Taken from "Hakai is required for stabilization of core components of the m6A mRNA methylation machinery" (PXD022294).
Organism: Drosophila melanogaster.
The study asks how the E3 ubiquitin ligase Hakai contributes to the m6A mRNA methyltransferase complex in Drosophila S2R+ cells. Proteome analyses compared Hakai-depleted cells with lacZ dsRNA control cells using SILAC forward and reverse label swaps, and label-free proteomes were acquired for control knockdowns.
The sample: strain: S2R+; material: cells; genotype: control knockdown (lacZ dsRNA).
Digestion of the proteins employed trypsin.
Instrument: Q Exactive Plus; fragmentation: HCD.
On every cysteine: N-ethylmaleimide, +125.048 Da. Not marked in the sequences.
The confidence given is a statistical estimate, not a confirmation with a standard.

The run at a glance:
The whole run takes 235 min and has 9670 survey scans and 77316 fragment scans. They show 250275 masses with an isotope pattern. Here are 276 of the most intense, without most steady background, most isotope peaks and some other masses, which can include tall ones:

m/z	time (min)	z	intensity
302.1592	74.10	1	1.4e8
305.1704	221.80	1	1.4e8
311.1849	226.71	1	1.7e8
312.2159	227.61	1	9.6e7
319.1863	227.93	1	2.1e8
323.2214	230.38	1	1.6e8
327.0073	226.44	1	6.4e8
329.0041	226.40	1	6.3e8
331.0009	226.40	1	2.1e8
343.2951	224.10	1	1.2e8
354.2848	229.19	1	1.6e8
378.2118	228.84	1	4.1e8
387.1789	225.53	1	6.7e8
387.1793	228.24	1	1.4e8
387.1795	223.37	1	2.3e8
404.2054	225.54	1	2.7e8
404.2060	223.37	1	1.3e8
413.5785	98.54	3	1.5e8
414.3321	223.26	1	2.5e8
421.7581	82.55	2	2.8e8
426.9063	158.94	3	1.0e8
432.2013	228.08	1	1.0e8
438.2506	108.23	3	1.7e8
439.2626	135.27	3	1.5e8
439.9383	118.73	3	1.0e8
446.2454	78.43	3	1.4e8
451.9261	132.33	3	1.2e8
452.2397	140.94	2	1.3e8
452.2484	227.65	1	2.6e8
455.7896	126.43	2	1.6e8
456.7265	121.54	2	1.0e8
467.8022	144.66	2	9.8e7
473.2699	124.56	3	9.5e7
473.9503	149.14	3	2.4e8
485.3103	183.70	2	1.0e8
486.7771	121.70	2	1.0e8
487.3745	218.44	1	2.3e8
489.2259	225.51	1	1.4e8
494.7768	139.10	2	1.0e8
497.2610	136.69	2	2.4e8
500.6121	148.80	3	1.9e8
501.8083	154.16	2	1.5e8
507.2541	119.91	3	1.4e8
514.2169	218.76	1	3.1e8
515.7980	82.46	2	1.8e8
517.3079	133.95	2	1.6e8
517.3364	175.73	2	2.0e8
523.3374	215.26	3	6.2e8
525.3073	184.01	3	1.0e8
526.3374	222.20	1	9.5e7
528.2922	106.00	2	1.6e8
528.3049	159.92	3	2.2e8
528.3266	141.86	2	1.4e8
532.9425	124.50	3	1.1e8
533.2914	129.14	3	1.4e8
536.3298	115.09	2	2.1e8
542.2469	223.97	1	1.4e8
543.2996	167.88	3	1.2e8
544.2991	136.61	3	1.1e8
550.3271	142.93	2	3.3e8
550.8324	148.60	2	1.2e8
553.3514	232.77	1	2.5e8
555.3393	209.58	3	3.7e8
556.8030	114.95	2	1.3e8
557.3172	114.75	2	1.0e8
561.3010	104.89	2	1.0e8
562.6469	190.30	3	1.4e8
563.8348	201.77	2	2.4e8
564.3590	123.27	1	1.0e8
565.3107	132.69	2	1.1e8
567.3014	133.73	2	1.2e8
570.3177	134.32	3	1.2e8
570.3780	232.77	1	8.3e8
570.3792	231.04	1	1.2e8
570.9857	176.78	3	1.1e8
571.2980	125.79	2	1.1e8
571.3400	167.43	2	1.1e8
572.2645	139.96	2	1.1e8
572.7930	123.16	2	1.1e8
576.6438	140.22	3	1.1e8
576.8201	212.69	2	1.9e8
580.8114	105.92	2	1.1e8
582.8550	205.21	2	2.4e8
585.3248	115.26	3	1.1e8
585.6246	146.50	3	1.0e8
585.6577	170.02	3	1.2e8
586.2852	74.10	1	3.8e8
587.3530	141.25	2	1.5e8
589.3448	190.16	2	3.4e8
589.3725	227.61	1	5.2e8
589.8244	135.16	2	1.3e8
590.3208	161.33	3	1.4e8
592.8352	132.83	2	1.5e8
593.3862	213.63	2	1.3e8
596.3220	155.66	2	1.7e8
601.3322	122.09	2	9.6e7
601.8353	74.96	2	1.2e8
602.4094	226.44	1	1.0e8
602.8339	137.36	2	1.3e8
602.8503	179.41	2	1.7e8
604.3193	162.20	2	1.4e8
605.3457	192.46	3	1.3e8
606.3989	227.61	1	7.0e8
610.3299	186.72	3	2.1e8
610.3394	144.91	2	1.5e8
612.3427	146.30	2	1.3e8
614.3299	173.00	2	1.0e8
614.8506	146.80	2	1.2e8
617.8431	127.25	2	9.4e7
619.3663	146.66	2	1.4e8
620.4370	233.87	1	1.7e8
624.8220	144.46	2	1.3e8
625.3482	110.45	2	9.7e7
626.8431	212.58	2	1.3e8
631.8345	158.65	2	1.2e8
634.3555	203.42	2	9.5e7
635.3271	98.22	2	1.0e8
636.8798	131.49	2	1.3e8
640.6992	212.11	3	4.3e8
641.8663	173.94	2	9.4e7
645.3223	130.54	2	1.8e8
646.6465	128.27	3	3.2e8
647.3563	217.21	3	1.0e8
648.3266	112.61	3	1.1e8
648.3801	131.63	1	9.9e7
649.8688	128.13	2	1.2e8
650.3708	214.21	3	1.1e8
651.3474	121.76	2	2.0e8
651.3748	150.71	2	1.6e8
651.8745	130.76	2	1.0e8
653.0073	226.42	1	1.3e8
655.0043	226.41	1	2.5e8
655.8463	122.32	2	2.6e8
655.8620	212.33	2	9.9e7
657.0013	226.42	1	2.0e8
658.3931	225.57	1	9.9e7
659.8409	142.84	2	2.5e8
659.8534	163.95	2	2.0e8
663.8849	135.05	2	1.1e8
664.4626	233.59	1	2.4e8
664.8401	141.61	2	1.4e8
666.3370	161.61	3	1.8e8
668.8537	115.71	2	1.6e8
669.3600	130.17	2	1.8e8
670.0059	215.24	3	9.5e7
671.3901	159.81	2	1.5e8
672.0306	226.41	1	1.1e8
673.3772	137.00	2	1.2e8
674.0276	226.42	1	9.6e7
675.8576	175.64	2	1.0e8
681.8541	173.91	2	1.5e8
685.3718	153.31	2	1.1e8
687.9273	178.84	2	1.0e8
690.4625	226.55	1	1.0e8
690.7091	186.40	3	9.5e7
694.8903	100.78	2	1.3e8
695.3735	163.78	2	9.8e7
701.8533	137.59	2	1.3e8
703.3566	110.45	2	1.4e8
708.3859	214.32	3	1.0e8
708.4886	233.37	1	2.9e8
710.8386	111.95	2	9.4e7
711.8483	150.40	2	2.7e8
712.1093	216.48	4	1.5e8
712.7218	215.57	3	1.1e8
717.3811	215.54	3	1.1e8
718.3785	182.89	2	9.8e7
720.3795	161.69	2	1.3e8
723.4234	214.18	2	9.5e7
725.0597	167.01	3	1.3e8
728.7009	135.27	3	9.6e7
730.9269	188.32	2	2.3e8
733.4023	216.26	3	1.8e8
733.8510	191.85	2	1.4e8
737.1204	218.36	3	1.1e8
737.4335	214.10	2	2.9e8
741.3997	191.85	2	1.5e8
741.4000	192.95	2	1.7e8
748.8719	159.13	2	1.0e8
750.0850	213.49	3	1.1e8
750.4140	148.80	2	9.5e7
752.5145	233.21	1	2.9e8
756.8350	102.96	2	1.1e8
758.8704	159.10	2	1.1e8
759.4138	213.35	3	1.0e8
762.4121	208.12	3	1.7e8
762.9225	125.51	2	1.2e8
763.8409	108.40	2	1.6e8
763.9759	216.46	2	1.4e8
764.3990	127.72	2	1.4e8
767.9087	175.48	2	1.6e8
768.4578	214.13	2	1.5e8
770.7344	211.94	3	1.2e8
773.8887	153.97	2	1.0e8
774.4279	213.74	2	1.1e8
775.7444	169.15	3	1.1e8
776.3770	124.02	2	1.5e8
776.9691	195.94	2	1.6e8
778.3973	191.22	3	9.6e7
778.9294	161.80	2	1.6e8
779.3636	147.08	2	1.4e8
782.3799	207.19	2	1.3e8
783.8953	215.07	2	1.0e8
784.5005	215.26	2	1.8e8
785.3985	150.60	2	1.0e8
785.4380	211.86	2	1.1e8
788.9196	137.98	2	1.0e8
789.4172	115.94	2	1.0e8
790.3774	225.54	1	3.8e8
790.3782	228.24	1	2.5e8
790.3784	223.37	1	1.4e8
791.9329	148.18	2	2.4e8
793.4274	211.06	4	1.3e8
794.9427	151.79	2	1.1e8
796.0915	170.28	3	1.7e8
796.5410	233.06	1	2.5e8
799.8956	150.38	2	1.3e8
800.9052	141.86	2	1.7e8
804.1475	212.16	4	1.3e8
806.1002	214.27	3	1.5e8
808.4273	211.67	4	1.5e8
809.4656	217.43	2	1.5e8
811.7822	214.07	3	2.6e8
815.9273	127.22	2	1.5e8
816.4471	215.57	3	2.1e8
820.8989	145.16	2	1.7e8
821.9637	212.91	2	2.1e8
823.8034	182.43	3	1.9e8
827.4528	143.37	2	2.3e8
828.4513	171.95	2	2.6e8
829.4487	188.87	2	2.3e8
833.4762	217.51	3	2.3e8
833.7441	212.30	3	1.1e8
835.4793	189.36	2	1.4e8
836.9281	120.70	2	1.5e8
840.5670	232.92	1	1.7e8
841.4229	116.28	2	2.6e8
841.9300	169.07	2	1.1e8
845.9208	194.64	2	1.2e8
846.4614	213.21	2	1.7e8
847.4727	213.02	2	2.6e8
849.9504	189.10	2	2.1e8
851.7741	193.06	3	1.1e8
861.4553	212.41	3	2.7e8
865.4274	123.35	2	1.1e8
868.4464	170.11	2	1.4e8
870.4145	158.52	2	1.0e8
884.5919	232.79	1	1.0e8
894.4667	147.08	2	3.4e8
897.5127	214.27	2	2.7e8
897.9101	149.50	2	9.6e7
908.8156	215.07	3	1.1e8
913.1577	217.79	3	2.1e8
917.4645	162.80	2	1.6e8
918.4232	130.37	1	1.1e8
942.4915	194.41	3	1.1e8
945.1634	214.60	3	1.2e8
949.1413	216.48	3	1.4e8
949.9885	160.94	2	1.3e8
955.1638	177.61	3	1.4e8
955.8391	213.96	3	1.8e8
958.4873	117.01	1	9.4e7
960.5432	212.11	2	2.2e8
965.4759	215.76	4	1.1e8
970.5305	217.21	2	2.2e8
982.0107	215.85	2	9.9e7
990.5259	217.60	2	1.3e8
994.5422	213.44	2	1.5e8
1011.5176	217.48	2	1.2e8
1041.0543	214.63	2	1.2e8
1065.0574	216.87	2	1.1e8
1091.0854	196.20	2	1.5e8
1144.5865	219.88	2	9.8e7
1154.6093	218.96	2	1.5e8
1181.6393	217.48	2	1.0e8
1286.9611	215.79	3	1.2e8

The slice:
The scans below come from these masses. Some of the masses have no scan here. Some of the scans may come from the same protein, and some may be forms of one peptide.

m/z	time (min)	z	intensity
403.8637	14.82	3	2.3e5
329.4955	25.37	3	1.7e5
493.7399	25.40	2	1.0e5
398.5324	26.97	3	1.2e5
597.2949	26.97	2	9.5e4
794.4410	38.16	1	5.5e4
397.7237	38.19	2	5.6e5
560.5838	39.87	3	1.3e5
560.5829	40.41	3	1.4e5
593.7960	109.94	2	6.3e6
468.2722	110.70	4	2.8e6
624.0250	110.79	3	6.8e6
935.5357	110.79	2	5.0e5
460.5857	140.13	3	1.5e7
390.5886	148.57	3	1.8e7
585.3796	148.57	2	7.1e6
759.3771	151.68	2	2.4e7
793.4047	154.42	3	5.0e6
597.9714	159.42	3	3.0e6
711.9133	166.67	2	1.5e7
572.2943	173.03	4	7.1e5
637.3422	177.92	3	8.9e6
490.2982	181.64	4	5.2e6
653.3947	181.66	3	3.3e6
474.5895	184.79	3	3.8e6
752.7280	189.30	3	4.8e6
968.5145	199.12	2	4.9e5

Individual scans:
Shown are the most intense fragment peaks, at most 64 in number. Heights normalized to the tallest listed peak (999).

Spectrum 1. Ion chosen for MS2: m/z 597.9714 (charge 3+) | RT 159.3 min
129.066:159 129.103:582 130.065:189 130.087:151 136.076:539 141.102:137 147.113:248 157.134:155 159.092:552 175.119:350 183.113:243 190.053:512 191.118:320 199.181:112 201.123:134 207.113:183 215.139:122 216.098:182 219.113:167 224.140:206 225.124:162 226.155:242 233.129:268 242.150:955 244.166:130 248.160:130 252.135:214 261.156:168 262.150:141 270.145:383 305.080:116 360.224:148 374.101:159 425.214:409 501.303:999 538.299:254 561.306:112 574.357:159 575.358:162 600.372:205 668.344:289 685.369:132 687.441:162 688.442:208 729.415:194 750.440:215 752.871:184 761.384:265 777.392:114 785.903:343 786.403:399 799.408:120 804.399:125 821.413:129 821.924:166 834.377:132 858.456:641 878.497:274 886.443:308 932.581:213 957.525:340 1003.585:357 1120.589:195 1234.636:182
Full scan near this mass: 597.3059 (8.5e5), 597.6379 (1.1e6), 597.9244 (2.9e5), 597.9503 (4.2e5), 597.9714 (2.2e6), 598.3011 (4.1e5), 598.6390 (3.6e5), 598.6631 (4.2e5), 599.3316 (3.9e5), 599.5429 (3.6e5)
Sequence: FAIDRNSVSNFIYSR with an M+3 precursor [0.85]
Identified fragments:
| m/z | ion |
|---|---|
| 175.119 | y_1 |
| 262.150 | y_2 |
| 425.214 | y_3 |
| 538.299 | y_4 |
| 685.369 | y_5 |
| 799.408 | y_6 |
| 886.443 | y_7 |
| 785.903 | y_13²⁺ |
| 821.413 | y_14²⁺ |
| 219.113 | b_2 |
| 804.399 | b_7 |
| 668.344 | y_5-NH3 |
| 777.392 | y_13-NH3²⁺ |
| 191.118 | a_2 |
| 136.076 | imm. Y |
| 786.403 | y_13²⁺+i |

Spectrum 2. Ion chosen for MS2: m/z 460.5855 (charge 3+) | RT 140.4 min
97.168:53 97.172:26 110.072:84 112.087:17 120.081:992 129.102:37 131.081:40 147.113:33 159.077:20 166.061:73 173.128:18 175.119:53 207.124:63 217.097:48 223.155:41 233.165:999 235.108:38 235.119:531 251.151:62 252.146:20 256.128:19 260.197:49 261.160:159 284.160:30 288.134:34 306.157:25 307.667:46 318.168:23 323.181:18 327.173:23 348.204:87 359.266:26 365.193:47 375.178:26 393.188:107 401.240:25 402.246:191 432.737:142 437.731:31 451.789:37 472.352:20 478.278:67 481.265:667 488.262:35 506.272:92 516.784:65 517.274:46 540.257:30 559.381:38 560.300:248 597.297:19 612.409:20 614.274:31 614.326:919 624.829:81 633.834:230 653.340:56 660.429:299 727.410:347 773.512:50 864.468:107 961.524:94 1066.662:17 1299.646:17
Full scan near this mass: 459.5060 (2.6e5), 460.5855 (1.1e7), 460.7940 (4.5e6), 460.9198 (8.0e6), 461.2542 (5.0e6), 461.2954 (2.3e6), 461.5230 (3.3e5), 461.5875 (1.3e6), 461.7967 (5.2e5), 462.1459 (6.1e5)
Sequence: LFSAPHLPDLNR [0.99]
Identified fragments:
| m/z | ion |
|---|---|
| 175.119 | y_1 |
| 402.246 | y_3 |
| 517.274 | y_4 |
| 614.326 | y_5 |
| 307.667 | y_5²⁺ |
| 727.410 | y_6 |
| 864.468 | y_7 |
| 432.737 | y_7²⁺ |
| 961.524 | y_8 |
| 481.265 | y_8²⁺ |
| 516.784 | y_9²⁺ |
| 560.300 | y_10²⁺ |
| 633.834 | y_11²⁺ |
| 261.160 | b_2 |
| 653.340 | b_6 |
| 327.173 | b_6²⁺ |
| 597.297 | y_5-NH3 |
| 624.829 | y_11-H2O²⁺ |
| 318.168 | b_6-H2O²⁺ |
| 233.165 | a_2 |
| 131.081 | SA-CO internal |
| 159.077 | SA internal |
| 207.124 | PH-CO internal |
| 217.097 | FS-H2O internal |
| 223.155 | HL-CO internal |
| 235.108 | FS internal |
| 235.119 | PH internal |
| 251.151 | HL internal |
| 256.128 | SAP internal |
| 306.157 | APH internal |
| 348.204 | PHL internal |
| 393.188 | SAPH internal |
| 110.072 | imm. H |
| 112.087 | imm. R-NH3 |
| 120.081 | imm. F |

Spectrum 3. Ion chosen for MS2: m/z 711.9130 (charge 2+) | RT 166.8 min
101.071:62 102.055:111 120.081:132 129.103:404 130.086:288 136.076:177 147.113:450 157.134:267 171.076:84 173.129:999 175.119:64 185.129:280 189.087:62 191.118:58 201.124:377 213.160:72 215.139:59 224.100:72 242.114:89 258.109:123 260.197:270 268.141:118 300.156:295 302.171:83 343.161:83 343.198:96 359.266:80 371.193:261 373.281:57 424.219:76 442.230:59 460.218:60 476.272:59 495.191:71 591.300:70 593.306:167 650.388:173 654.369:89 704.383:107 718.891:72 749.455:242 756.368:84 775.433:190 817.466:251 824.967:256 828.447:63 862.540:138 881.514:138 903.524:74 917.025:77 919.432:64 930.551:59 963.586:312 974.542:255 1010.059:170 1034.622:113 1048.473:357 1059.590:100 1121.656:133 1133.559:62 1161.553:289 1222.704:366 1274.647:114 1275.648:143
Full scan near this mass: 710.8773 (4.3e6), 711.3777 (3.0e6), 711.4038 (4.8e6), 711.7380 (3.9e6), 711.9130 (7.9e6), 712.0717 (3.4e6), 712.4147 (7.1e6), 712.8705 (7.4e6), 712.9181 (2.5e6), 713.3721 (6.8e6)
Sequence: TVTSATIVYQLVK [0.98]
Identified fragments:
| m/z | ion |
|---|---|
| 147.113 | y_1 |
| 359.266 | y_3 |
| 650.388 | y_5 |
| 749.455 | y_6 |
| 862.540 | y_7 |
| 963.586 | y_8 |
| 1034.622 | y_9 |
| 1121.656 | y_10 |
| 1222.704 | y_11 |
| 201.124 | b_2 |
| 302.171 | b_3 |
| 129.103 | y_1-H2O |
| 130.086 | y_1-NH3 |
| 371.193 | b_4-H2O |
| 442.230 | b_5-H2O |
| 173.129 | a_2 |
| 101.071 | imm. Q |
| 136.076 | imm. Y |
Likely also present: AFM(+15.99)EILIDTVEK, charge 2, m/z 712.87; its peaks: y_4 476.272, b_4 495.191, y_5 591.300, y_6 704.383, y_7 817.466, y_8 930.551, y_9 1059.590

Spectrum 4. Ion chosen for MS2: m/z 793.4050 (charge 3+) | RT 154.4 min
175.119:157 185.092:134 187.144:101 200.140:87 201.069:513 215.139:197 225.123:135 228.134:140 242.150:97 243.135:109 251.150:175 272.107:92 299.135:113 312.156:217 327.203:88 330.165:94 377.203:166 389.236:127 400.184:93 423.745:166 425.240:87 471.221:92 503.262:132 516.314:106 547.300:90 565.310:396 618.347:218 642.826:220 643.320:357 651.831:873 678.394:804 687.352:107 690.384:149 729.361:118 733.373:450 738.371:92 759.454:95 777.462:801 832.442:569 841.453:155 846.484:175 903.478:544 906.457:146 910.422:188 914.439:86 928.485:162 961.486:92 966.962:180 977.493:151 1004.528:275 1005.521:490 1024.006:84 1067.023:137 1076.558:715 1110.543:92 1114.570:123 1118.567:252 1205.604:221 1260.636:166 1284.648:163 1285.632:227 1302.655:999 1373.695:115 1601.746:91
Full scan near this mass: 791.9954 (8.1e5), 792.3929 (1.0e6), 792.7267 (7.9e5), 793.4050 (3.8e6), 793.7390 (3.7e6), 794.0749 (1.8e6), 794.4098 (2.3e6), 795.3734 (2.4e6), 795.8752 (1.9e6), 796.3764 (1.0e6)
Sequence: LHGGTVLVCAPSNTAVDQLTEK [0.99]
Identified fragments:
| m/z | ion |
|---|---|
| 377.203 | y_3 |
| 618.347 | y_5 |
| 733.373 | y_6 |
| 832.442 | y_7 |
| 903.478 | y_8 |
| 1004.528 | y_9 |
| 1118.567 | y_10 |
| 1205.604 | y_11 |
| 1302.655 | y_12 |
| 651.831 | y_12²⁺ |
| 1373.695 | y_13 |
| 687.352 | y_13²⁺ |
| 1601.746 | y_14 |
| 251.150 | b_2 |
| 565.310 | b_6 |
| 678.394 | b_7 |
| 777.462 | b_8 |
| 389.236 | b_8²⁺ |
| 1005.521 | b_9 |
| 503.262 | b_9²⁺ |
| 1076.558 | b_10 |
| 1260.636 | b_12 |
| 738.371 | b_14²⁺ |
| 1284.648 | y_12-H2O |
| 1285.632 | y_12-NH3 |
| 642.826 | y_12-H2O²⁺ |
| 643.320 | y_12-NH3²⁺ |
| 547.300 | b_6-H2O |
| 759.454 | b_8-H2O |
| 729.361 | b_14-H2O²⁺ |
| 185.092 | PS internal |
| 187.144 | LT-CO internal |
| 215.139 | LT internal |
| 242.150 | QL internal |
| 299.135 | PSN internal |
| 400.184 | PSNT internal |
| 471.221 | PSNTA internal |

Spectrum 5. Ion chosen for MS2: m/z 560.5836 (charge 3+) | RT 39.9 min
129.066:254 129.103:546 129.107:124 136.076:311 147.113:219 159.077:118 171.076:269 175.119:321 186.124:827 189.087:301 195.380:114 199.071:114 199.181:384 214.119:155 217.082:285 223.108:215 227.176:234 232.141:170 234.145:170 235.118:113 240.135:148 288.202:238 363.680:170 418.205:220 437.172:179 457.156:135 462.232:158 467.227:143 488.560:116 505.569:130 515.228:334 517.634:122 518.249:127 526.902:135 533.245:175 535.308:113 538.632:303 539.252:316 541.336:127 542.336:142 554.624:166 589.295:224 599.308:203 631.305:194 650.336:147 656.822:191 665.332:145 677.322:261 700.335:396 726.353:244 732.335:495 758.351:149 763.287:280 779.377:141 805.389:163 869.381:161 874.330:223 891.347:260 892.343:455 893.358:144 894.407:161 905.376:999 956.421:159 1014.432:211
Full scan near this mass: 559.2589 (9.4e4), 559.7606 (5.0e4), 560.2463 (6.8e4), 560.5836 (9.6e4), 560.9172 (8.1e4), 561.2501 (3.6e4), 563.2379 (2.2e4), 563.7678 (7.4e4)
Sequence: TDSDM(+15.99)KLM(+15.99)HGDELR [0.90]
Identified fragments:
| m/z | ion |
|---|---|
| 175.119 | y_1 |
| 288.202 | y_2 |
| 589.295 | y_5 |
| 726.353 | y_6 |
| 363.680 | y_6²⁺ |
| 631.305 | y_10²⁺ |
| 732.335 | y_12²⁺ |
| 488.560 | y_12³⁺ |
| 526.902 | y_13³⁺ |
| 217.082 | b_2 |
| 599.308 | y_10-CH4SO²⁺ |
| 700.335 | y_12-CH4SO²⁺ |
| 199.071 | b_2-H2O |
| 189.087 | a_2 |
| 539.252 | prec-CH4SO³⁺ |

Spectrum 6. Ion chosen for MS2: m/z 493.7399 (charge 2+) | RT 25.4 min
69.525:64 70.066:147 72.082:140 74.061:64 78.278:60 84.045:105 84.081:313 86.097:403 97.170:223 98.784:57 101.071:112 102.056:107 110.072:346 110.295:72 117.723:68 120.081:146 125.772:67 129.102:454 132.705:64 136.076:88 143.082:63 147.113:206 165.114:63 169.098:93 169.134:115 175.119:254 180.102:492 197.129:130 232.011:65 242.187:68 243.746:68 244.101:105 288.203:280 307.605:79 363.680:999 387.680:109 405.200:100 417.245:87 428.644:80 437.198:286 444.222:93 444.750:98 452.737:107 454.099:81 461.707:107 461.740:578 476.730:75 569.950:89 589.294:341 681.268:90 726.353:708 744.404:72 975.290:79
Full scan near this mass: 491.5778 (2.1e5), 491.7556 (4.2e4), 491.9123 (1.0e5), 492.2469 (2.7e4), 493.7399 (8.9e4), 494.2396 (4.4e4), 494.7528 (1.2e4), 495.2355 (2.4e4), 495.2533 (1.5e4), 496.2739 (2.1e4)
Relative to scan 5, this peptide measures about 693.26 Da lighter. Recurring here: that scan's y_1, y_2, y_5, y_6 and y_6²⁺.
Sequence: LM(+15.99)HGDELR [0.99]
Identified fragments:
| m/z | ion |
|---|---|
| 175.119 | y_1 |
| 288.203 | y_2 |
| 417.245 | y_3 |
| 589.294 | y_5 |
| 726.353 | y_6 |
| 363.680 | y_6²⁺ |
| 437.198 | y_7²⁺ |
| 405.200 | y_7-CH4SO²⁺ |
| 197.129 | b_2-CH4SO |
| 681.268 | b_6-H2O |
| 461.740 | prec-CH4SO²⁺ |
| 84.045 | imm. E-H2O |
| 86.097 | imm. L/I |
| 102.056 | imm. E |
| 110.072 | imm. H |

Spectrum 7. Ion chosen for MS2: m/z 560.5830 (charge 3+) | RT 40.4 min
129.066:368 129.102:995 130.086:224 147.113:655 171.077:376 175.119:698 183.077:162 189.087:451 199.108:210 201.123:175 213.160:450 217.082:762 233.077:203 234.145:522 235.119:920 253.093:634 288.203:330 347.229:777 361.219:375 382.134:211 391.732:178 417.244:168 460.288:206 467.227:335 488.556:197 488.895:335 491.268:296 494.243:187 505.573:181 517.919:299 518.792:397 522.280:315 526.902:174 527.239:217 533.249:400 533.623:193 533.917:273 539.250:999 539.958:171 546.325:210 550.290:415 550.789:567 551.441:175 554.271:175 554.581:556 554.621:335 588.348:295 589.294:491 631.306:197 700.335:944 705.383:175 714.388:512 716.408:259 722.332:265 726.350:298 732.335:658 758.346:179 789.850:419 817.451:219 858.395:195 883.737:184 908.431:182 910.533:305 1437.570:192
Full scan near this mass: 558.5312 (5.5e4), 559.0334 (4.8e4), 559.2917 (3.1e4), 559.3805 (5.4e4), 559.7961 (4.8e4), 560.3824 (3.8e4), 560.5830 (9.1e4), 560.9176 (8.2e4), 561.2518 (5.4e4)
The same precursor as scan 5. The peaks in common include that scan's y_1, y_2, y_5, y_6, y_10²⁺, y_12²⁺, y_12³⁺ and y_13³⁺.
Sequence: TDSDM(+15.99)KLM(+15.99)HGDELR [0.99]
Identified fragments:
| m/z | ion |
|---|---|
| 175.119 | y_1 |
| 288.203 | y_2 |
| 417.244 | y_3 |
| 589.294 | y_5 |
| 726.350 | y_6 |
| 631.306 | y_10²⁺ |
| 732.335 | y_12²⁺ |
| 488.556 | y_12³⁺ |
| 789.850 | y_13²⁺ |
| 526.902 | y_13³⁺ |
| 217.082 | b_2 |
| 700.335 | y_12-CH4SO²⁺ |
| 189.087 | a_2 |
| 539.250 | prec-CH4SO³⁺ |
| 554.581 | prec-H2O³⁺ |
| 488.895 | y_12³⁺+i |
| 527.239 | y_13³⁺+i |

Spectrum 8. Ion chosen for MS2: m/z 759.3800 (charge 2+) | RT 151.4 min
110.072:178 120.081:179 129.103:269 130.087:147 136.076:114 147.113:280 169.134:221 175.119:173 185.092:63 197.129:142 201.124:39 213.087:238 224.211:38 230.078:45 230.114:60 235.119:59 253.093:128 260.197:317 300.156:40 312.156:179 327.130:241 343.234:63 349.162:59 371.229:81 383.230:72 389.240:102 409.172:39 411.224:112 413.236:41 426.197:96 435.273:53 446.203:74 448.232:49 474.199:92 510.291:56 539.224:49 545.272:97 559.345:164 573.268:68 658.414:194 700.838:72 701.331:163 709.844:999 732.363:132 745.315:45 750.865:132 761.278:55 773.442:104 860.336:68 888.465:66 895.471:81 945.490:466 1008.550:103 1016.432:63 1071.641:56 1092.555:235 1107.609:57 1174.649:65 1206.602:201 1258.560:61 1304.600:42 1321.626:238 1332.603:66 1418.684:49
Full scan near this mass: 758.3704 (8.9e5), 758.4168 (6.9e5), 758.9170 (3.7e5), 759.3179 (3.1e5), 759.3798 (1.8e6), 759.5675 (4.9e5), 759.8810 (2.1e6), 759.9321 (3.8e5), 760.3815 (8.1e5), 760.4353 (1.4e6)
Sequence: VPDNFGDDVGLELK [0.99]
Identified fragments:
| m/z | ion |
|---|---|
| 147.113 | y_1 |
| 260.197 | y_2 |
| 389.240 | y_3 |
| 559.345 | y_5 |
| 658.414 | y_6 |
| 773.442 | y_7 |
| 888.465 | y_8 |
| 945.490 | y_9 |
| 1092.555 | y_10 |
| 1206.602 | y_11 |
| 1321.626 | y_12 |
| 1418.684 | y_13 |
| 709.844 | y_13²⁺ |
| 197.129 | b_2 |
| 312.156 | b_3 |
| 426.197 | b_4 |
| 573.268 | b_5 |
| 745.315 | b_7 |
| 860.336 | b_8 |
| 1016.432 | b_10 |
| 1258.560 | b_12 |
| 129.103 | y_1-H2O |
| 130.087 | y_1-NH3 |
| 371.229 | y_3-H2O |
| 1304.600 | y_12-NH3 |
| 700.838 | y_13-H2O²⁺ |
| 701.331 | y_13-NH3²⁺ |
| 409.172 | b_4-NH3 |
| 169.134 | a_2 |
| 545.272 | a_5 |
| 750.865 | prec-NH3²⁺ |
| 185.092 | PD-CO internal |
| 213.087 | PD internal |
| 230.078 | DN internal |
| 300.156 | GLE internal |
| 327.130 | PDN internal |
| 474.199 | PDNF internal |
| 120.081 | imm. F |

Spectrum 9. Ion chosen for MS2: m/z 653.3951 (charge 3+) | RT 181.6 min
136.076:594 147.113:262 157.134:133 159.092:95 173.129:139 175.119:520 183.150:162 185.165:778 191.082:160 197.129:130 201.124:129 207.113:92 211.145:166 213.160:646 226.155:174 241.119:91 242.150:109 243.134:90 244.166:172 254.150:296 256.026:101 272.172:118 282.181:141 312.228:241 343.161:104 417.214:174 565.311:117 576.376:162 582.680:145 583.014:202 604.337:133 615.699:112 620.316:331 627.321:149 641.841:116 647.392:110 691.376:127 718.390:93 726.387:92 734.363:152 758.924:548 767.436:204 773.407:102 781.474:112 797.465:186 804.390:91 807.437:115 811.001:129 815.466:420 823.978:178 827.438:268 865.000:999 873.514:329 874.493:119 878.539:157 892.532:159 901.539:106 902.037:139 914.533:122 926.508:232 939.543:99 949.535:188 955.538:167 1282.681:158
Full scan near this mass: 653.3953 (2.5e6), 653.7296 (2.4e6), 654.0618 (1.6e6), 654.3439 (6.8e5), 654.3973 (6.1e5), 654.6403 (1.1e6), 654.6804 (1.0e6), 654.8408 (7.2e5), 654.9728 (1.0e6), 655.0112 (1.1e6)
Sequence: LVVLGIRPFRLEVQYR [0.99]
Identified fragments:
| m/z | ion |
|---|---|
| 175.119 | y_1 |
| 565.311 | y_4 |
| 807.437 | y_6 |
| 604.337 | y_9²⁺ |
| 767.436 | y_12²⁺ |
| 823.978 | y_13²⁺ |
| 873.514 | y_14²⁺ |
| 582.680 | y_14³⁺ |
| 615.699 | y_15³⁺ |
| 213.160 | b_2 |
| 312.228 | b_3 |
| 576.376 | b_10²⁺ |
| 811.001 | b_14²⁺ |
| 892.532 | b_15²⁺ |
| 758.924 | y_12-NH3²⁺ |
| 815.466 | y_13-NH3²⁺ |
| 865.000 | y_14-NH3²⁺ |
| 914.533 | y_15-NH3²⁺ |
| 185.165 | a_2 |
| 647.392 | prec-H2O³⁺ |
| 243.134 | LE internal |
| 136.076 | imm. Y |
| 583.014 | y_14³⁺+i |

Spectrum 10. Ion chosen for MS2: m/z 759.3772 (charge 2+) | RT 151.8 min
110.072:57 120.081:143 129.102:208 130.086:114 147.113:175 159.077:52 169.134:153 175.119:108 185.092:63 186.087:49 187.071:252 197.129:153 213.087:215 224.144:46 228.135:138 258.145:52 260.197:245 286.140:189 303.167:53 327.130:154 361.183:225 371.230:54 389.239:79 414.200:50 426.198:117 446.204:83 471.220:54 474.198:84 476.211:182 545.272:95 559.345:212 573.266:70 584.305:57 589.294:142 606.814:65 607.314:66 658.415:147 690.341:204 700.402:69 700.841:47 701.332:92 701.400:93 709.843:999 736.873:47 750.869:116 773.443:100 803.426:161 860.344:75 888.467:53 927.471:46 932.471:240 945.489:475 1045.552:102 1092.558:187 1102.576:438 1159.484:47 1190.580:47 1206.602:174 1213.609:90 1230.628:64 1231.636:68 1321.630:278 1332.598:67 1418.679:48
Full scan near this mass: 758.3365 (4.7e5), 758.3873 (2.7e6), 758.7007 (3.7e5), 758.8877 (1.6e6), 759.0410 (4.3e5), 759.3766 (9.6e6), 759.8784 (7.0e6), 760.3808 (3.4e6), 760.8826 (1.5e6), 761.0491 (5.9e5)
Same precursor as scan 8 and at about the same time. Recurring here: that scan's y_7, y_8, y_9, y_10, y_11, y_12, y_13 and y_13²⁺.
Sequence: VPDNFGDDVGLELK [0.99]
Identified fragments:
| m/z | ion |
|---|---|
| 147.113 | y_1 |
| 260.197 | y_2 |
| 389.239 | y_3 |
| 559.345 | y_5 |
| 658.415 | y_6 |
| 773.443 | y_7 |
| 888.467 | y_8 |
| 945.489 | y_9 |
| 1092.558 | y_10 |
| 1206.602 | y_11 |
| 1321.630 | y_12 |
| 1418.679 | y_13 |
| 709.843 | y_13²⁺ |
| 197.129 | b_2 |
| 426.198 | b_4 |
| 573.266 | b_5 |
| 860.344 | b_8 |
| 129.102 | y_1-H2O |
| 130.086 | y_1-NH3 |
| 371.230 | y_3-H2O |
| 927.471 | y_9-H2O |
| 700.841 | y_13-H2O²⁺ |
| 701.332 | y_13-NH3²⁺ |
| 169.134 | a_2 |
| 545.272 | a_5 |
| 750.869 | prec-NH3²⁺ |
| 185.092 | PD-CO internal |
| 213.087 | PD internal |
| 327.130 | PDN internal |
| 474.198 | PDNF internal |
| 120.081 | imm. F |

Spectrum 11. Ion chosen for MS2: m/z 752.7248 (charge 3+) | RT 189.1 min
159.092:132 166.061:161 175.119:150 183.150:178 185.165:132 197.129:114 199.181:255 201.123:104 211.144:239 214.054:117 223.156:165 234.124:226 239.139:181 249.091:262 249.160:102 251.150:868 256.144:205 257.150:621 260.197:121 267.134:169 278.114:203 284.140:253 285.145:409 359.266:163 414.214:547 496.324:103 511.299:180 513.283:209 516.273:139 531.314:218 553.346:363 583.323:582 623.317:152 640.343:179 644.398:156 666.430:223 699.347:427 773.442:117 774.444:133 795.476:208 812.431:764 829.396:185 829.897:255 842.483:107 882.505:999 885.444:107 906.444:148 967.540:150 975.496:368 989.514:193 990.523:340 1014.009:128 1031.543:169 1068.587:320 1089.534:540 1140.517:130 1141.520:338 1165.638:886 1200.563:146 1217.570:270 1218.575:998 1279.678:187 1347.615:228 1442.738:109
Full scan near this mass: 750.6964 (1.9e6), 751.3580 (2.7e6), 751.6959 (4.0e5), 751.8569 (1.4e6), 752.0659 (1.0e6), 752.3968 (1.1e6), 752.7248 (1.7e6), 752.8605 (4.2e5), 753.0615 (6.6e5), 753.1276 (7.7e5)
Sequence: LHYVGELYNPWSEIGHVIK with an M+2 precursor [0.90]
Identified fragments:
| m/z | ion |
|---|---|
| 260.197 | y_2 |
| 359.266 | y_3 |
| 496.324 | y_4 |
| 553.346 | y_5 |
| 666.430 | y_6 |
| 795.476 | y_7 |
| 882.505 | y_8 |
| 1068.587 | y_9 |
| 1165.638 | y_10 |
| 583.323 | y_10²⁺ |
| 1279.678 | y_11 |
| 640.343 | y_11²⁺ |
| 1442.738 | y_12 |
| 251.150 | b_2 |
| 414.214 | b_3 |
| 513.283 | b_4 |
| 699.347 | b_6 |
| 812.431 | b_7 |
| 975.496 | b_8 |
| 1089.534 | b_9 |
| 223.156 | a_2 |
| 256.144 | PW-CO internal |
| 278.114 | YN internal |
| 284.140 | PW internal |
| 159.092 | imm. W |

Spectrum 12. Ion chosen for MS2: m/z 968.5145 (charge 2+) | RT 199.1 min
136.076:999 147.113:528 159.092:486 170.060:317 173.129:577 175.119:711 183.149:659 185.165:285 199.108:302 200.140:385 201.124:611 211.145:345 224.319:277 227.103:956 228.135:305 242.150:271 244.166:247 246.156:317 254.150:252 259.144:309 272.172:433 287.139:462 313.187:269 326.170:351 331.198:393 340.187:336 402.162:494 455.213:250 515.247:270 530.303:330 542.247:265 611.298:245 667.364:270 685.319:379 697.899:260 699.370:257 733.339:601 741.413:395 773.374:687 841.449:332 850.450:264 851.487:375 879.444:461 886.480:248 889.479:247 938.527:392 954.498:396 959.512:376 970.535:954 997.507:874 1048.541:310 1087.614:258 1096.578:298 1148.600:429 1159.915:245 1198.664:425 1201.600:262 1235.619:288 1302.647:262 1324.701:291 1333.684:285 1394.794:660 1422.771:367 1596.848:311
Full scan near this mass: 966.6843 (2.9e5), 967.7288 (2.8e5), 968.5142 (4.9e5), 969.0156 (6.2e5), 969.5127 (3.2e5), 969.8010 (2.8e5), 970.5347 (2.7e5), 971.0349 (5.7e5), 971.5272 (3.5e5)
Sequence: (+26.02)-EAIDSPVSFLALHNQIR [0.85]
Identified fragments:
| m/z | ion |
|---|---|
| 175.119 | y_1 |
| 530.303 | y_4 |
| 667.364 | y_5 |
| 851.487 | y_7 |
| 1198.664 | y_10 |
| 1394.794 | y_12 |
| 697.899 | y_12²⁺ |
| 741.413 | y_13²⁺ |
| 1596.848 | y_14 |
| 227.103 | b_2 |
| 340.187 | b_3 |
| 455.213 | b_4 |
| 542.247 | b_5 |
| 199.108 | a_2 |
| 959.512 | prec-H2O²⁺ |

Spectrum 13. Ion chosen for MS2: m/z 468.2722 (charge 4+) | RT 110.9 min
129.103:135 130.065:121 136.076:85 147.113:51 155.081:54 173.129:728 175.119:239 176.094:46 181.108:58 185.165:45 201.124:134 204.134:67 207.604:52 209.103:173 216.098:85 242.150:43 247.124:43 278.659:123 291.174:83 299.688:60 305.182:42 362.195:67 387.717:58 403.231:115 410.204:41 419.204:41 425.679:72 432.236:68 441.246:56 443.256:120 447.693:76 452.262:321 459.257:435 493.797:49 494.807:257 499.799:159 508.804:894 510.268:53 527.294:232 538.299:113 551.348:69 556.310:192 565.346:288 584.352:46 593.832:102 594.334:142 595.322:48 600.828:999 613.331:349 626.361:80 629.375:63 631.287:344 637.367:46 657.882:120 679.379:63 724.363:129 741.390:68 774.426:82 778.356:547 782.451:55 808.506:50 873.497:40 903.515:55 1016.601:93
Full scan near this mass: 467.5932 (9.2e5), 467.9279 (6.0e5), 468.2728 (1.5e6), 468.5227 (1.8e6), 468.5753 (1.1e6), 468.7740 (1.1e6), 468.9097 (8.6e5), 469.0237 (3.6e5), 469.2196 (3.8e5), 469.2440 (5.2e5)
Sequence: HALQRPLSLIQGPPGTGK [0.99]
Identified fragments:
| m/z | ion |
|---|---|
| 147.113 | y_1 |
| 204.134 | y_2 |
| 305.182 | y_3 |
| 459.257 | y_5 |
| 556.310 | y_6 |
| 278.659 | y_6²⁺ |
| 613.331 | y_7 |
| 741.390 | y_8 |
| 209.103 | b_2 |
| 903.515 | b_8 |
| 452.262 | b_8²⁺ |
| 1016.601 | b_9 |
| 508.804 | b_9²⁺ |
| 565.346 | b_10²⁺ |
| 629.375 | b_11²⁺ |
| 657.882 | b_12²⁺ |
| 129.103 | y_1-H2O |
| 441.246 | y_5-H2O |
| 538.299 | y_6-H2O |
| 595.322 | y_7-H2O |
| 724.363 | y_8-NH3 |
| 362.195 | y_8-H2O²⁺ |
| 432.236 | b_4-H2O |
| 443.256 | b_8-H2O²⁺ |
| 499.799 | b_9-H2O²⁺ |
| 181.108 | a_2 |
| 155.081 | GP internal |
| 173.129 | LS-CO internal |
| 201.124 | LS internal |
| 216.098 | GTG internal |
| 242.150 | LQ internal |
| 410.204 | PPGTG internal |
Likely also present: VKGNQVFCLDR, charge 3, m/z 468.57; its peaks: y_1 175.119, y_3 403.231, b_5 527.294, b_6 626.361, y_4 631.287, y_5 778.356

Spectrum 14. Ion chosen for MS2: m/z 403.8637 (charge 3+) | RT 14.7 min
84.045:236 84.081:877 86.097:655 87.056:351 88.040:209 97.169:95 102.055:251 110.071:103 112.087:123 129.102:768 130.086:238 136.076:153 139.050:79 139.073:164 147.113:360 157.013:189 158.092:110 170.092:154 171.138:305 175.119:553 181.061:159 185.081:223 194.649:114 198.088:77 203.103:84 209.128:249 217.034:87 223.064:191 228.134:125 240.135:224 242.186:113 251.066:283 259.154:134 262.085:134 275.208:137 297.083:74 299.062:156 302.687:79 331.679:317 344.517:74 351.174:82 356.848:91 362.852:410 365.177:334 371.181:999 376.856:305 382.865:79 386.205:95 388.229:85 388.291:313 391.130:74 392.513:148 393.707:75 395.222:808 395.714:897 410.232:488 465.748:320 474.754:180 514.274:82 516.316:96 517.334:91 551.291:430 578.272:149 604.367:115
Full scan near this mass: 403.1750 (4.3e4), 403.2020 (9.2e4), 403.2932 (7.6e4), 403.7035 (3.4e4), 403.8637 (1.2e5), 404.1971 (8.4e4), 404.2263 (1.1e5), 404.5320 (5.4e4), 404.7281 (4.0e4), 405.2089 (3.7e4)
Sequence: NM(+15.99)ETNSELKK [0.99]
Identified fragments:
| m/z | ion |
|---|---|
| 147.113 | y_1 |
| 275.208 | y_2 |
| 388.291 | y_3 |
| 194.649 | y_3²⁺ |
| 517.334 | y_4 |
| 604.367 | y_5 |
| 302.687 | y_5²⁺ |
| 410.232 | y_7²⁺ |
| 474.754 | y_8²⁺ |
| 262.085 | b_2 |
| 391.130 | b_3 |
| 129.102 | y_1-H2O |
| 130.086 | y_1-NH3 |
| 465.748 | y_8-H2O²⁺ |
| 198.088 | b_2-CH4SO |
| 87.056 | a_1 |
| 84.045 | imm. E-H2O |
| 84.081 | imm. K-NH3 |
| 86.097 | imm. L/I |
| 102.055 | imm. E |

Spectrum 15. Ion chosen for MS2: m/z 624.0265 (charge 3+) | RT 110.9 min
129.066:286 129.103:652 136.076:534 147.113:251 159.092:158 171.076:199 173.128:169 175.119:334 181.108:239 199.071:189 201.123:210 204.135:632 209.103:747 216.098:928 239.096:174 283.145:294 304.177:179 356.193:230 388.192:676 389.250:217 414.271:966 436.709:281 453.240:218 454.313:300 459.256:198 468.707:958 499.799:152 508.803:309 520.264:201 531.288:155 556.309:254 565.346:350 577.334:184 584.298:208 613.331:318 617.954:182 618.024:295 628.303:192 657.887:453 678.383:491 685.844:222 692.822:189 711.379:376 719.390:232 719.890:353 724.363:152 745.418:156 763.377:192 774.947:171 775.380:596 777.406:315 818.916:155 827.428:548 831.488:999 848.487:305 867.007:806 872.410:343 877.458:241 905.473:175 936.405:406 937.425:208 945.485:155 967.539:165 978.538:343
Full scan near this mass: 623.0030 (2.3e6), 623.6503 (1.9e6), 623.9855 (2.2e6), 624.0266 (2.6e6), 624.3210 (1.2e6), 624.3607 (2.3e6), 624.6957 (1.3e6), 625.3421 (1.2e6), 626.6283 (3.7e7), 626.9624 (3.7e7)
Same neutral mass as scan 13, in a different charge state and at about the same time. The peaks in common include scan 13's b_9²⁺, b_10²⁺, b_12²⁺, y_1, y_2, y_5, y_6 and y_7.
Sequence: HALQRPLSLIQGPPGTGK [0.99]
Identified fragments:
| m/z | ion |
|---|---|
| 147.113 | y_1 |
| 204.135 | y_2 |
| 459.256 | y_5 |
| 556.309 | y_6 |
| 613.331 | y_7 |
| 774.947 | y_15²⁺ |
| 831.488 | y_16²⁺ |
| 867.007 | y_17²⁺ |
| 209.103 | b_2 |
| 508.803 | b_9²⁺ |
| 565.346 | b_10²⁺ |
| 657.887 | b_12²⁺ |
| 129.103 | y_1-H2O |
| 724.363 | y_8-NH3 |
| 304.177 | b_3-H2O |
| 499.799 | b_9-H2O²⁺ |
| 181.108 | a_2 |
| 618.024 | prec-H2O³⁺ |
Likely also present: TNTDGFKEQGITYPIGK, charge 3, m/z 623.65; its peaks: b_2 216.098, y_4 414.271, y_5 577.334, y_6 678.383, y_8 848.487

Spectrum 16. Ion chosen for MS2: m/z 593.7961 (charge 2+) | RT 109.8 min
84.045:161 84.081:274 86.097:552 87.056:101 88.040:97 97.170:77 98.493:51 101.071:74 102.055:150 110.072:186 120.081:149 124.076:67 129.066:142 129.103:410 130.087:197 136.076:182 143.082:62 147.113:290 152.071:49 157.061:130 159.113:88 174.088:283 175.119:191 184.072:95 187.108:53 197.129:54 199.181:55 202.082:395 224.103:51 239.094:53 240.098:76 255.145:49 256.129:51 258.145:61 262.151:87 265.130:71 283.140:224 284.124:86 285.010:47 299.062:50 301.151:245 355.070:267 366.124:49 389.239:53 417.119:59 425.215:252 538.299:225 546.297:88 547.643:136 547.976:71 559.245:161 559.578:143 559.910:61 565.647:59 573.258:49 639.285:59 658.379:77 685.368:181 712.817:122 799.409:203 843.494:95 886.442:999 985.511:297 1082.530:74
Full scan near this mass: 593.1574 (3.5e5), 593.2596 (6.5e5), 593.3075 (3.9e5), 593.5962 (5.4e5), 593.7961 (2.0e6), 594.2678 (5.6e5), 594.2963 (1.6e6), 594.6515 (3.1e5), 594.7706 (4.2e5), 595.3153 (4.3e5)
Sequence: NSVSNFIYSR [0.99]
Identified fragments:
| m/z | ion |
|---|---|
| 175.119 | y_1 |
| 262.151 | y_2 |
| 425.215 | y_3 |
| 538.299 | y_4 |
| 685.368 | y_5 |
| 799.409 | y_6 |
| 886.442 | y_7 |
| 985.511 | y_8 |
| 202.082 | b_2 |
| 301.151 | b_3 |
| 184.072 | b_2-H2O |
| 283.140 | b_3-H2O |
| 284.124 | b_3-NH3 |
| 87.056 | a_1 |
| 174.088 | a_2 |
| 159.113 | SV-CO internal |
| 187.108 | SV internal |
| 86.097 | imm. L/I |
| 120.081 | imm. F |
| 136.076 | imm. Y |

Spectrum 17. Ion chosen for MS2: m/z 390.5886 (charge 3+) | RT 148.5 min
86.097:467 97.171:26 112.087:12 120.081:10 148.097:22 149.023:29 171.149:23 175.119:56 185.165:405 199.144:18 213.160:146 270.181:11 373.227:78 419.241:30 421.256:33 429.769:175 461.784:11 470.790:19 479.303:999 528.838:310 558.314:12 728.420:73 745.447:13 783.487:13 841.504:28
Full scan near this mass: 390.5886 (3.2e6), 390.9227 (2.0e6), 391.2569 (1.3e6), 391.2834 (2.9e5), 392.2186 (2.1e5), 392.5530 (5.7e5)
Relative to scan 9, this peptide measures about 788.42 Da lighter. Shared peaks include scan 9's b_2 and y_1. Shifted by that mass, divided by the ion's charge: scan 9's y_12²⁺ to 373.227 (y_6²⁺ here), y_13²⁺ to 429.769 (y_7²⁺ here), y_14²⁺ to 479.303 (y_8²⁺ here).
Sequence: LVVLGIRPFR [0.99]
Identified fragments:
| m/z | ion |
|---|---|
| 175.119 | y_1 |
| 419.241 | y_3 |
| 745.447 | y_6 |
| 373.227 | y_6²⁺ |
| 429.769 | y_7²⁺ |
| 479.303 | y_8²⁺ |
| 528.838 | y_9²⁺ |
| 213.160 | b_2 |
| 558.314 | y_4-NH3 |
| 728.420 | y_6-NH3 |
| 841.504 | y_7-NH3 |
| 421.256 | y_7-NH3²⁺ |
| 470.790 | y_8-NH3²⁺ |
| 185.165 | a_2 |
| 171.149 | VV-CO internal |
| 199.144 | VV internal |
| 270.181 | VLG internal |
| 86.097 | imm. L/I |
| 112.087 | imm. R-NH3 |
| 120.081 | imm. F |

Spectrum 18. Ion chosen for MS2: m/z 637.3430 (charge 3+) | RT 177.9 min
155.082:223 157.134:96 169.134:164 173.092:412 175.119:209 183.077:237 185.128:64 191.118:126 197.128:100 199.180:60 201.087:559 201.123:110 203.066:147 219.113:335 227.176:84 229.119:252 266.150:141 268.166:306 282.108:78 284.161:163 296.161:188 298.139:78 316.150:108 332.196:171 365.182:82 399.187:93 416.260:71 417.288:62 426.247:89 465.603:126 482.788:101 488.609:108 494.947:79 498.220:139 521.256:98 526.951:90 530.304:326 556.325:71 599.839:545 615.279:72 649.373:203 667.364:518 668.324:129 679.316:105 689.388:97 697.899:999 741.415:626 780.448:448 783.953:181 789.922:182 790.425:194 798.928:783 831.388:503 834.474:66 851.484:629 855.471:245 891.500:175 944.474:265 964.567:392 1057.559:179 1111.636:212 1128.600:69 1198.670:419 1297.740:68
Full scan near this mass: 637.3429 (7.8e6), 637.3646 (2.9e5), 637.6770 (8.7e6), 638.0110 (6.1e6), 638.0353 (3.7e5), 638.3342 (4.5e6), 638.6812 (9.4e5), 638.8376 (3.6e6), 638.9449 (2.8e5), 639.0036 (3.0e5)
Relative to scan 12, the neutral mass is about 26.01 Da lighter. The peaks in common include that scan's y_1, y_4, y_5, y_7, y_10, y_12²⁺ and y_13²⁺.
Sequence: EAIDSPVSFLALHNQIR [0.99]
Identified fragments:
| m/z | ion |
|---|---|
| 175.119 | y_1 |
| 416.260 | y_3 |
| 530.304 | y_4 |
| 667.364 | y_5 |
| 780.448 | y_6 |
| 851.484 | y_7 |
| 426.247 | y_7²⁺ |
| 964.567 | y_8 |
| 482.788 | y_8²⁺ |
| 1111.636 | y_9 |
| 556.325 | y_9²⁺ |
| 1198.670 | y_10 |
| 599.839 | y_10²⁺ |
| 1297.740 | y_11 |
| 649.373 | y_11²⁺ |
| 697.899 | y_12²⁺ |
| 741.415 | y_13²⁺ |
| 798.928 | y_14²⁺ |
| 855.471 | y_15²⁺ |
| 201.087 | b_2 |
| 689.388 | y_12-NH3²⁺ |
| 789.922 | y_14-H2O²⁺ |
| 183.077 | b_2-H2O |
| 296.161 | b_3-H2O |
| 498.220 | b_5-H2O |
| 173.092 | a_2 |
| 157.134 | AI-CO internal |
| 169.134 | PV-CO internal |
| 185.128 | AI internal |
| 197.128 | PV internal |
| 201.123 | ID-CO internal |
| 203.066 | DS internal |
| 229.119 | ID internal |
| 266.150 | SPV-H2O internal |
| 284.161 | SPV internal |
| 298.139 | IDS-H2O internal |
| 316.150 | IDS internal |
| 332.196 | FLA internal |
| 399.187 | DSPV internal |
| 790.425 | y_14-H2O²⁺+i |

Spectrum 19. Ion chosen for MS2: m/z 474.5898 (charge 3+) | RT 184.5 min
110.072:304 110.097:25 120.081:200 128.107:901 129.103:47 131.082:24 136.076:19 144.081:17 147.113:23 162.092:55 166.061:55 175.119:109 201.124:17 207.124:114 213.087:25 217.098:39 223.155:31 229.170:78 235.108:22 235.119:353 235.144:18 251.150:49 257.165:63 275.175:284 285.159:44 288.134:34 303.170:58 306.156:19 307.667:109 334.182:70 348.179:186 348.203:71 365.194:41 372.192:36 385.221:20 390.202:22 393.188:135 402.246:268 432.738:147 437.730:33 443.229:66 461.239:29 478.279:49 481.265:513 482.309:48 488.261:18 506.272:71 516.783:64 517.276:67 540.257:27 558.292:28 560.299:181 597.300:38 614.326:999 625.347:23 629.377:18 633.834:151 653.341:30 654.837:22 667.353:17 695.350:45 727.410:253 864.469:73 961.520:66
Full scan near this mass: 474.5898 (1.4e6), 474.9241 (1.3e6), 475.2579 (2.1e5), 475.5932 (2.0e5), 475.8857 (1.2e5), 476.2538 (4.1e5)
Against scan 2, this peptide measures about 42.01 Da heavier. Recurring here: scan 2's y_6, y_7, y_7²⁺, y_8, y_8²⁺, y_9²⁺, y_10²⁺ and y_11²⁺. Moved by the same mass, divided by the ion's charge: scan 2's b_2 to 303.170, b_6 to 695.350, b_6²⁺ to 348.179.
Sequence: (+42.01)-LFSAPHLPDLNR [0.85]
Identified fragments:
| m/z | ion |
|---|---|
| 175.119 | y_1 |
| 402.246 | y_3 |
| 517.276 | y_4 |
| 614.326 | y_5 |
| 307.667 | y_5²⁺ |
| 727.410 | y_6 |
| 864.469 | y_7 |
| 432.738 | y_7²⁺ |
| 961.520 | y_8 |
| 481.265 | y_8²⁺ |
| 516.783 | y_9²⁺ |
| 560.299 | y_10²⁺ |
| 633.834 | y_11²⁺ |
| 303.170 | b_2 |
| 390.202 | b_3 |
| 461.239 | b_4 |
| 558.292 | b_5 |
| 695.350 | b_6 |
| 348.179 | b_6²⁺ |
| 385.221 | y_3-NH3 |
| 597.300 | y_5-NH3 |
| 285.159 | b_2-H2O |
| 372.192 | b_3-H2O |
| 443.229 | b_4-H2O |
| 128.107 | a_1 |
| 275.175 | a_2 |
| 667.353 | a_6 |
| 207.124 | PH-CO internal |
| 213.087 | PD internal |
| 217.098 | FS-H2O internal |
| 223.155 | HL-CO internal |
| 235.108 | FS internal |
| 235.119 | PH internal |
| 251.150 | HL internal |
| 306.156 | APH internal |
| 348.203 | PHL internal |
| 393.188 | SAPH internal |
| 110.072 | imm. H |
| 120.081 | imm. F |

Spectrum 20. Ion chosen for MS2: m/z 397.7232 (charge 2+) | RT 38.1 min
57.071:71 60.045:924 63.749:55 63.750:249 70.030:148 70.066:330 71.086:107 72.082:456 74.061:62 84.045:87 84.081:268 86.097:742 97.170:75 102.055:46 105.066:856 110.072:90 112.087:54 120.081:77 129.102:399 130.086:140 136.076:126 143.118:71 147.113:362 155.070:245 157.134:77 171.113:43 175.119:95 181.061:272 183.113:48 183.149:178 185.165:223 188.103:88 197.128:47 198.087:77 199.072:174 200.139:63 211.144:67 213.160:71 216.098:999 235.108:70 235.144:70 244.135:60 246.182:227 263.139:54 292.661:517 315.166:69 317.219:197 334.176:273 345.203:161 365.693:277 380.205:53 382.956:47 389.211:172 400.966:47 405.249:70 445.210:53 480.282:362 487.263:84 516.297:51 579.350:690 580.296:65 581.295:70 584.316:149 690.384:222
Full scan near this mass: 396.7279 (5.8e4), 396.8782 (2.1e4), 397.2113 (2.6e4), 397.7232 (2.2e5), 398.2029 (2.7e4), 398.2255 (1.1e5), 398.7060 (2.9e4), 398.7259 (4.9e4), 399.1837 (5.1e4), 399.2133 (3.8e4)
Sequence: SQVYAVK [0.99]
Identified fragments:
| m/z | ion |
|---|---|
| 147.113 | y_1 |
| 246.182 | y_2 |
| 317.219 | y_3 |
| 480.282 | y_4 |
| 579.350 | y_5 |
| 216.098 | b_2 |
| 315.166 | b_3 |
| 129.102 | y_1-H2O |
| 130.086 | y_1-NH3 |
| 690.384 | y_6-NH3 |
| 198.087 | b_2-H2O |
| 199.072 | b_2-NH3 |
| 60.045 | a_1 |
| 188.103 | a_2 |
| 389.211 | prec-NH3²⁺ |
| 143.118 | AV-CO internal |
| 171.113 | AV internal |
| 235.108 | YA internal |
| 235.144 | VY-CO internal |
| 263.139 | VY internal |
| 334.176 | VYA internal |
| 72.082 | imm. V |
| 84.045 | imm. Q-NH3 |
| 84.081 | imm. K-NH3 |
| 136.076 | imm. Y |

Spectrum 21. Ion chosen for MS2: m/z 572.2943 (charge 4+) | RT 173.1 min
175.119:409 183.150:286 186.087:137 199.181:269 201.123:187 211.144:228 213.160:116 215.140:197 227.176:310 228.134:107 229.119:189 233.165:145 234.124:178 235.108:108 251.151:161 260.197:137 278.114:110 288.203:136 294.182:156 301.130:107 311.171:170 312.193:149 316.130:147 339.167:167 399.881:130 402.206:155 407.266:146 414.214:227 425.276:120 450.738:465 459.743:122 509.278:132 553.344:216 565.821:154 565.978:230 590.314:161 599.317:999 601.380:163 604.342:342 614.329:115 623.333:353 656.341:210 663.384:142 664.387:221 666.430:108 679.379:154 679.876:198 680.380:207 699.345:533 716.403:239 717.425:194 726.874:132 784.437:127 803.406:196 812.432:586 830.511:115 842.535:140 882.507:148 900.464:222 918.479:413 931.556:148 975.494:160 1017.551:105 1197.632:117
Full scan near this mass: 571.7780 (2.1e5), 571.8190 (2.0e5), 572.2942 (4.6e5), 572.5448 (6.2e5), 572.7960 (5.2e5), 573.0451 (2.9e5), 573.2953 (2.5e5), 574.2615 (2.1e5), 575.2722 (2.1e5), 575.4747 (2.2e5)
Sequence: LHYVGELYNPW(+31.99)SEIGHVIK [0.90]
Identified fragments:
| m/z | ion |
|---|---|
| 260.197 | y_2 |
| 553.344 | y_5 |
| 666.430 | y_6 |
| 882.507 | y_8 |
| 1197.632 | y_10 |
| 599.317 | y_10²⁺ |
| 399.881 | y_10³⁺ |
| 656.341 | y_11²⁺ |
| 251.151 | b_2 |
| 414.214 | b_3 |
| 699.345 | b_6 |
| 812.432 | b_7 |
| 975.494 | b_8 |
| 590.314 | y_10-H2O²⁺ |
| 784.437 | a_7 |

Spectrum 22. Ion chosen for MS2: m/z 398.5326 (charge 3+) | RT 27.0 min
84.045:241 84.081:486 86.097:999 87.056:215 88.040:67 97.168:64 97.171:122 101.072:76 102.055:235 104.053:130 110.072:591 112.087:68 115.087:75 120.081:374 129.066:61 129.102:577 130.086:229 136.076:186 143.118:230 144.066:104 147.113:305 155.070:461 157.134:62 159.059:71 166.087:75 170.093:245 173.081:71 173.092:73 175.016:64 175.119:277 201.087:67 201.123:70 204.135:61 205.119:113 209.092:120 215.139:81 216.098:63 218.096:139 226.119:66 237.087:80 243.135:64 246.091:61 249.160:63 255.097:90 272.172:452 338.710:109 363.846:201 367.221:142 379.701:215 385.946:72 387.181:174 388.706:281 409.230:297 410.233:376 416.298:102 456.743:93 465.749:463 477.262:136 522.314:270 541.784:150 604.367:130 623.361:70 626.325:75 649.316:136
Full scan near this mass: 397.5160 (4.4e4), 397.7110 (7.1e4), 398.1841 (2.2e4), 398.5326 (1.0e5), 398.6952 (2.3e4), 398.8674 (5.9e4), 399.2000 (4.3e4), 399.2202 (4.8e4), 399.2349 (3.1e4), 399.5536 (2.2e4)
Relative to scan 14, the neutral mass is about 15.99 Da lighter. The peaks in common include scan 14's y_1, y_5 and y_7²⁺. Shifted by that mass: scan 14's b_2 to 246.091.
Sequence: NMETNSELKK [0.90]
Identified fragments:
| m/z | ion |
|---|---|
| 147.113 | y_1 |
| 604.367 | y_5 |
| 410.233 | y_7²⁺ |
| 246.091 | b_2 |
| 129.102 | y_1-H2O |
| 130.086 | y_1-NH3 |
| 465.749 | y_8-H2O²⁺ |
| 87.056 | a_1 |
| 218.096 | a_2 |
| 84.045 | imm. E-H2O |
| 84.081 | imm. K-NH3 |
| 86.097 | imm. L/I |
| 102.055 | imm. E |
| 104.053 | imm. M |

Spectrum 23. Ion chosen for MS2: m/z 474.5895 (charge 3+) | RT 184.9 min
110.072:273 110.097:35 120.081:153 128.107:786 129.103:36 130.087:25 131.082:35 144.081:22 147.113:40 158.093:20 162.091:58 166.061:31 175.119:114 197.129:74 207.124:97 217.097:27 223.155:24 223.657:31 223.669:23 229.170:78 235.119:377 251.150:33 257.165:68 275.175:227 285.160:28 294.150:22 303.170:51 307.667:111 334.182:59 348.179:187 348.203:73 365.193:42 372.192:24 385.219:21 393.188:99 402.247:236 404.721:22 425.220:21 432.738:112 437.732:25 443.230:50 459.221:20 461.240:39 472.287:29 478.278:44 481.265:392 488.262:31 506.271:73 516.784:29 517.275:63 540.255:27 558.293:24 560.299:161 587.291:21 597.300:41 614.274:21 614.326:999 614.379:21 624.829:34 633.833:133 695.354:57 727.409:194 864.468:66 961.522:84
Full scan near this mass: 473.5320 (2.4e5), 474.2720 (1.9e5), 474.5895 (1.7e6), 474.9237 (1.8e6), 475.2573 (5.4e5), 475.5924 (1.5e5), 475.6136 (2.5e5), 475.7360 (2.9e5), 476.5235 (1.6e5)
The same precursor as scan 19 and at about the same time. The peaks in common include scan 19's y_6, y_7, y_7²⁺, y_8, y_8²⁺, y_9²⁺, y_10²⁺ and y_11²⁺.
Sequence: (+42.01)-LFSAPHLPDLNR [0.85]
Identified fragments:
| m/z | ion |
|---|---|
| 175.119 | y_1 |
| 402.247 | y_3 |
| 517.275 | y_4 |
| 614.326 | y_5 |
| 307.667 | y_5²⁺ |
| 727.409 | y_6 |
| 864.468 | y_7 |
| 432.738 | y_7²⁺ |
| 961.522 | y_8 |
| 481.265 | y_8²⁺ |
| 516.784 | y_9²⁺ |
| 560.299 | y_10²⁺ |
| 633.833 | y_11²⁺ |
| 303.170 | b_2 |
| 461.240 | b_4 |
| 558.293 | b_5 |
| 695.354 | b_6 |
| 348.179 | b_6²⁺ |
| 404.721 | b_7²⁺ |
| 158.093 | y_1-NH3 |
| 385.219 | y_3-NH3 |
| 597.300 | y_5-NH3 |
| 624.829 | y_11-H2O²⁺ |
| 285.160 | b_2-H2O |
| 372.192 | b_3-H2O |
| 443.230 | b_4-H2O |
| 128.107 | a_1 |
| 275.175 | a_2 |
| 207.124 | PH-CO internal |
| 223.155 | HL-CO internal |
| 235.119 | PH internal |
| 251.150 | HL internal |
| 348.203 | PHL internal |
| 393.188 | SAPH internal |
| 110.072 | imm. H |
| 120.081 | imm. F |

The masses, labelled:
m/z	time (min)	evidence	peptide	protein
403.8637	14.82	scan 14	NM(+15.99)ETNSELKK	Upf1
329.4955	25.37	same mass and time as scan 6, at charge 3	LM(+15.99)HGDELR	Upf1
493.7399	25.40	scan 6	LM(+15.99)HGDELR	Upf1
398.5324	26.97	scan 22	NMETNSELKK	Upf1
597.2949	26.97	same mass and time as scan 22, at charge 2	NMETNSELKK	Upf1
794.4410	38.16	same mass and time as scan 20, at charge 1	SQVYAVK	Upf1
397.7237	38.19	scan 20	SQVYAVK	Upf1
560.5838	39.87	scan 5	TDSDM(+15.99)KLM(+15.99)HGDELR	Upf1
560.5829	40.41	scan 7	TDSDM(+15.99)KLM(+15.99)HGDELR	Upf1
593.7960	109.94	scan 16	NSVSNFIYSR	Upf1
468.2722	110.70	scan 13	HALQRPLSLIQGPPGTGK	Upf1
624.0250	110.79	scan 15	HALQRPLSLIQGPPGTGK	Upf1
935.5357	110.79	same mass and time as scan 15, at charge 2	HALQRPLSLIQGPPGTGK	Upf1
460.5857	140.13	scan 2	LFSAPHLPDLNR	Upf1
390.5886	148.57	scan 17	LVVLGIRPFR	Upf1
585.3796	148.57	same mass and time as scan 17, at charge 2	LVVLGIRPFR	Upf1
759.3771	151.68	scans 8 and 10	VPDNFGDDVGLELK	Upf1
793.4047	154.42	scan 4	LHGGTVLVCAPSNTAVDQLTEK	Upf1
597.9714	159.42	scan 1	FAIDRNSVSNFIYSR with an M+3 precursor	Upf1
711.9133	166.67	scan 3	TVTSATIVYQLVK	Upf1
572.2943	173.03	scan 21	LHYVGELYNPW(+31.99)SEIGHVIK	Upf1
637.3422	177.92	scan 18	EAIDSPVSFLALHNQIR	Upf1
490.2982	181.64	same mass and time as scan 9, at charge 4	LVVLGIRPFRLEVQYR	Upf1
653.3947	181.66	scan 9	LVVLGIRPFRLEVQYR	Upf1
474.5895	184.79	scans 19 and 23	(+42.01)-LFSAPHLPDLNR	Upf1
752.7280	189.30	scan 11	LHYVGELYNPWSEIGHVIK with an M+2 precursor	Upf1
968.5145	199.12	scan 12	(+26.02)-EAIDSPVSFLALHNQIR	Upf1

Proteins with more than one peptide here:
- Scans 1, 2, 3, 4, 5, 6, 7, 8, 9, 10, 11, 12, 13, 14, 15, 16, 17, 18, 19, 20, 21, 22 and 23: 15 peptides of Regulator of nonsense transcripts 1 homolog (Upf1, Q9VYS3). These scans cover residues 327-373, 407-421, 443-514, 531-557 and 669-684 of its 1180 residues.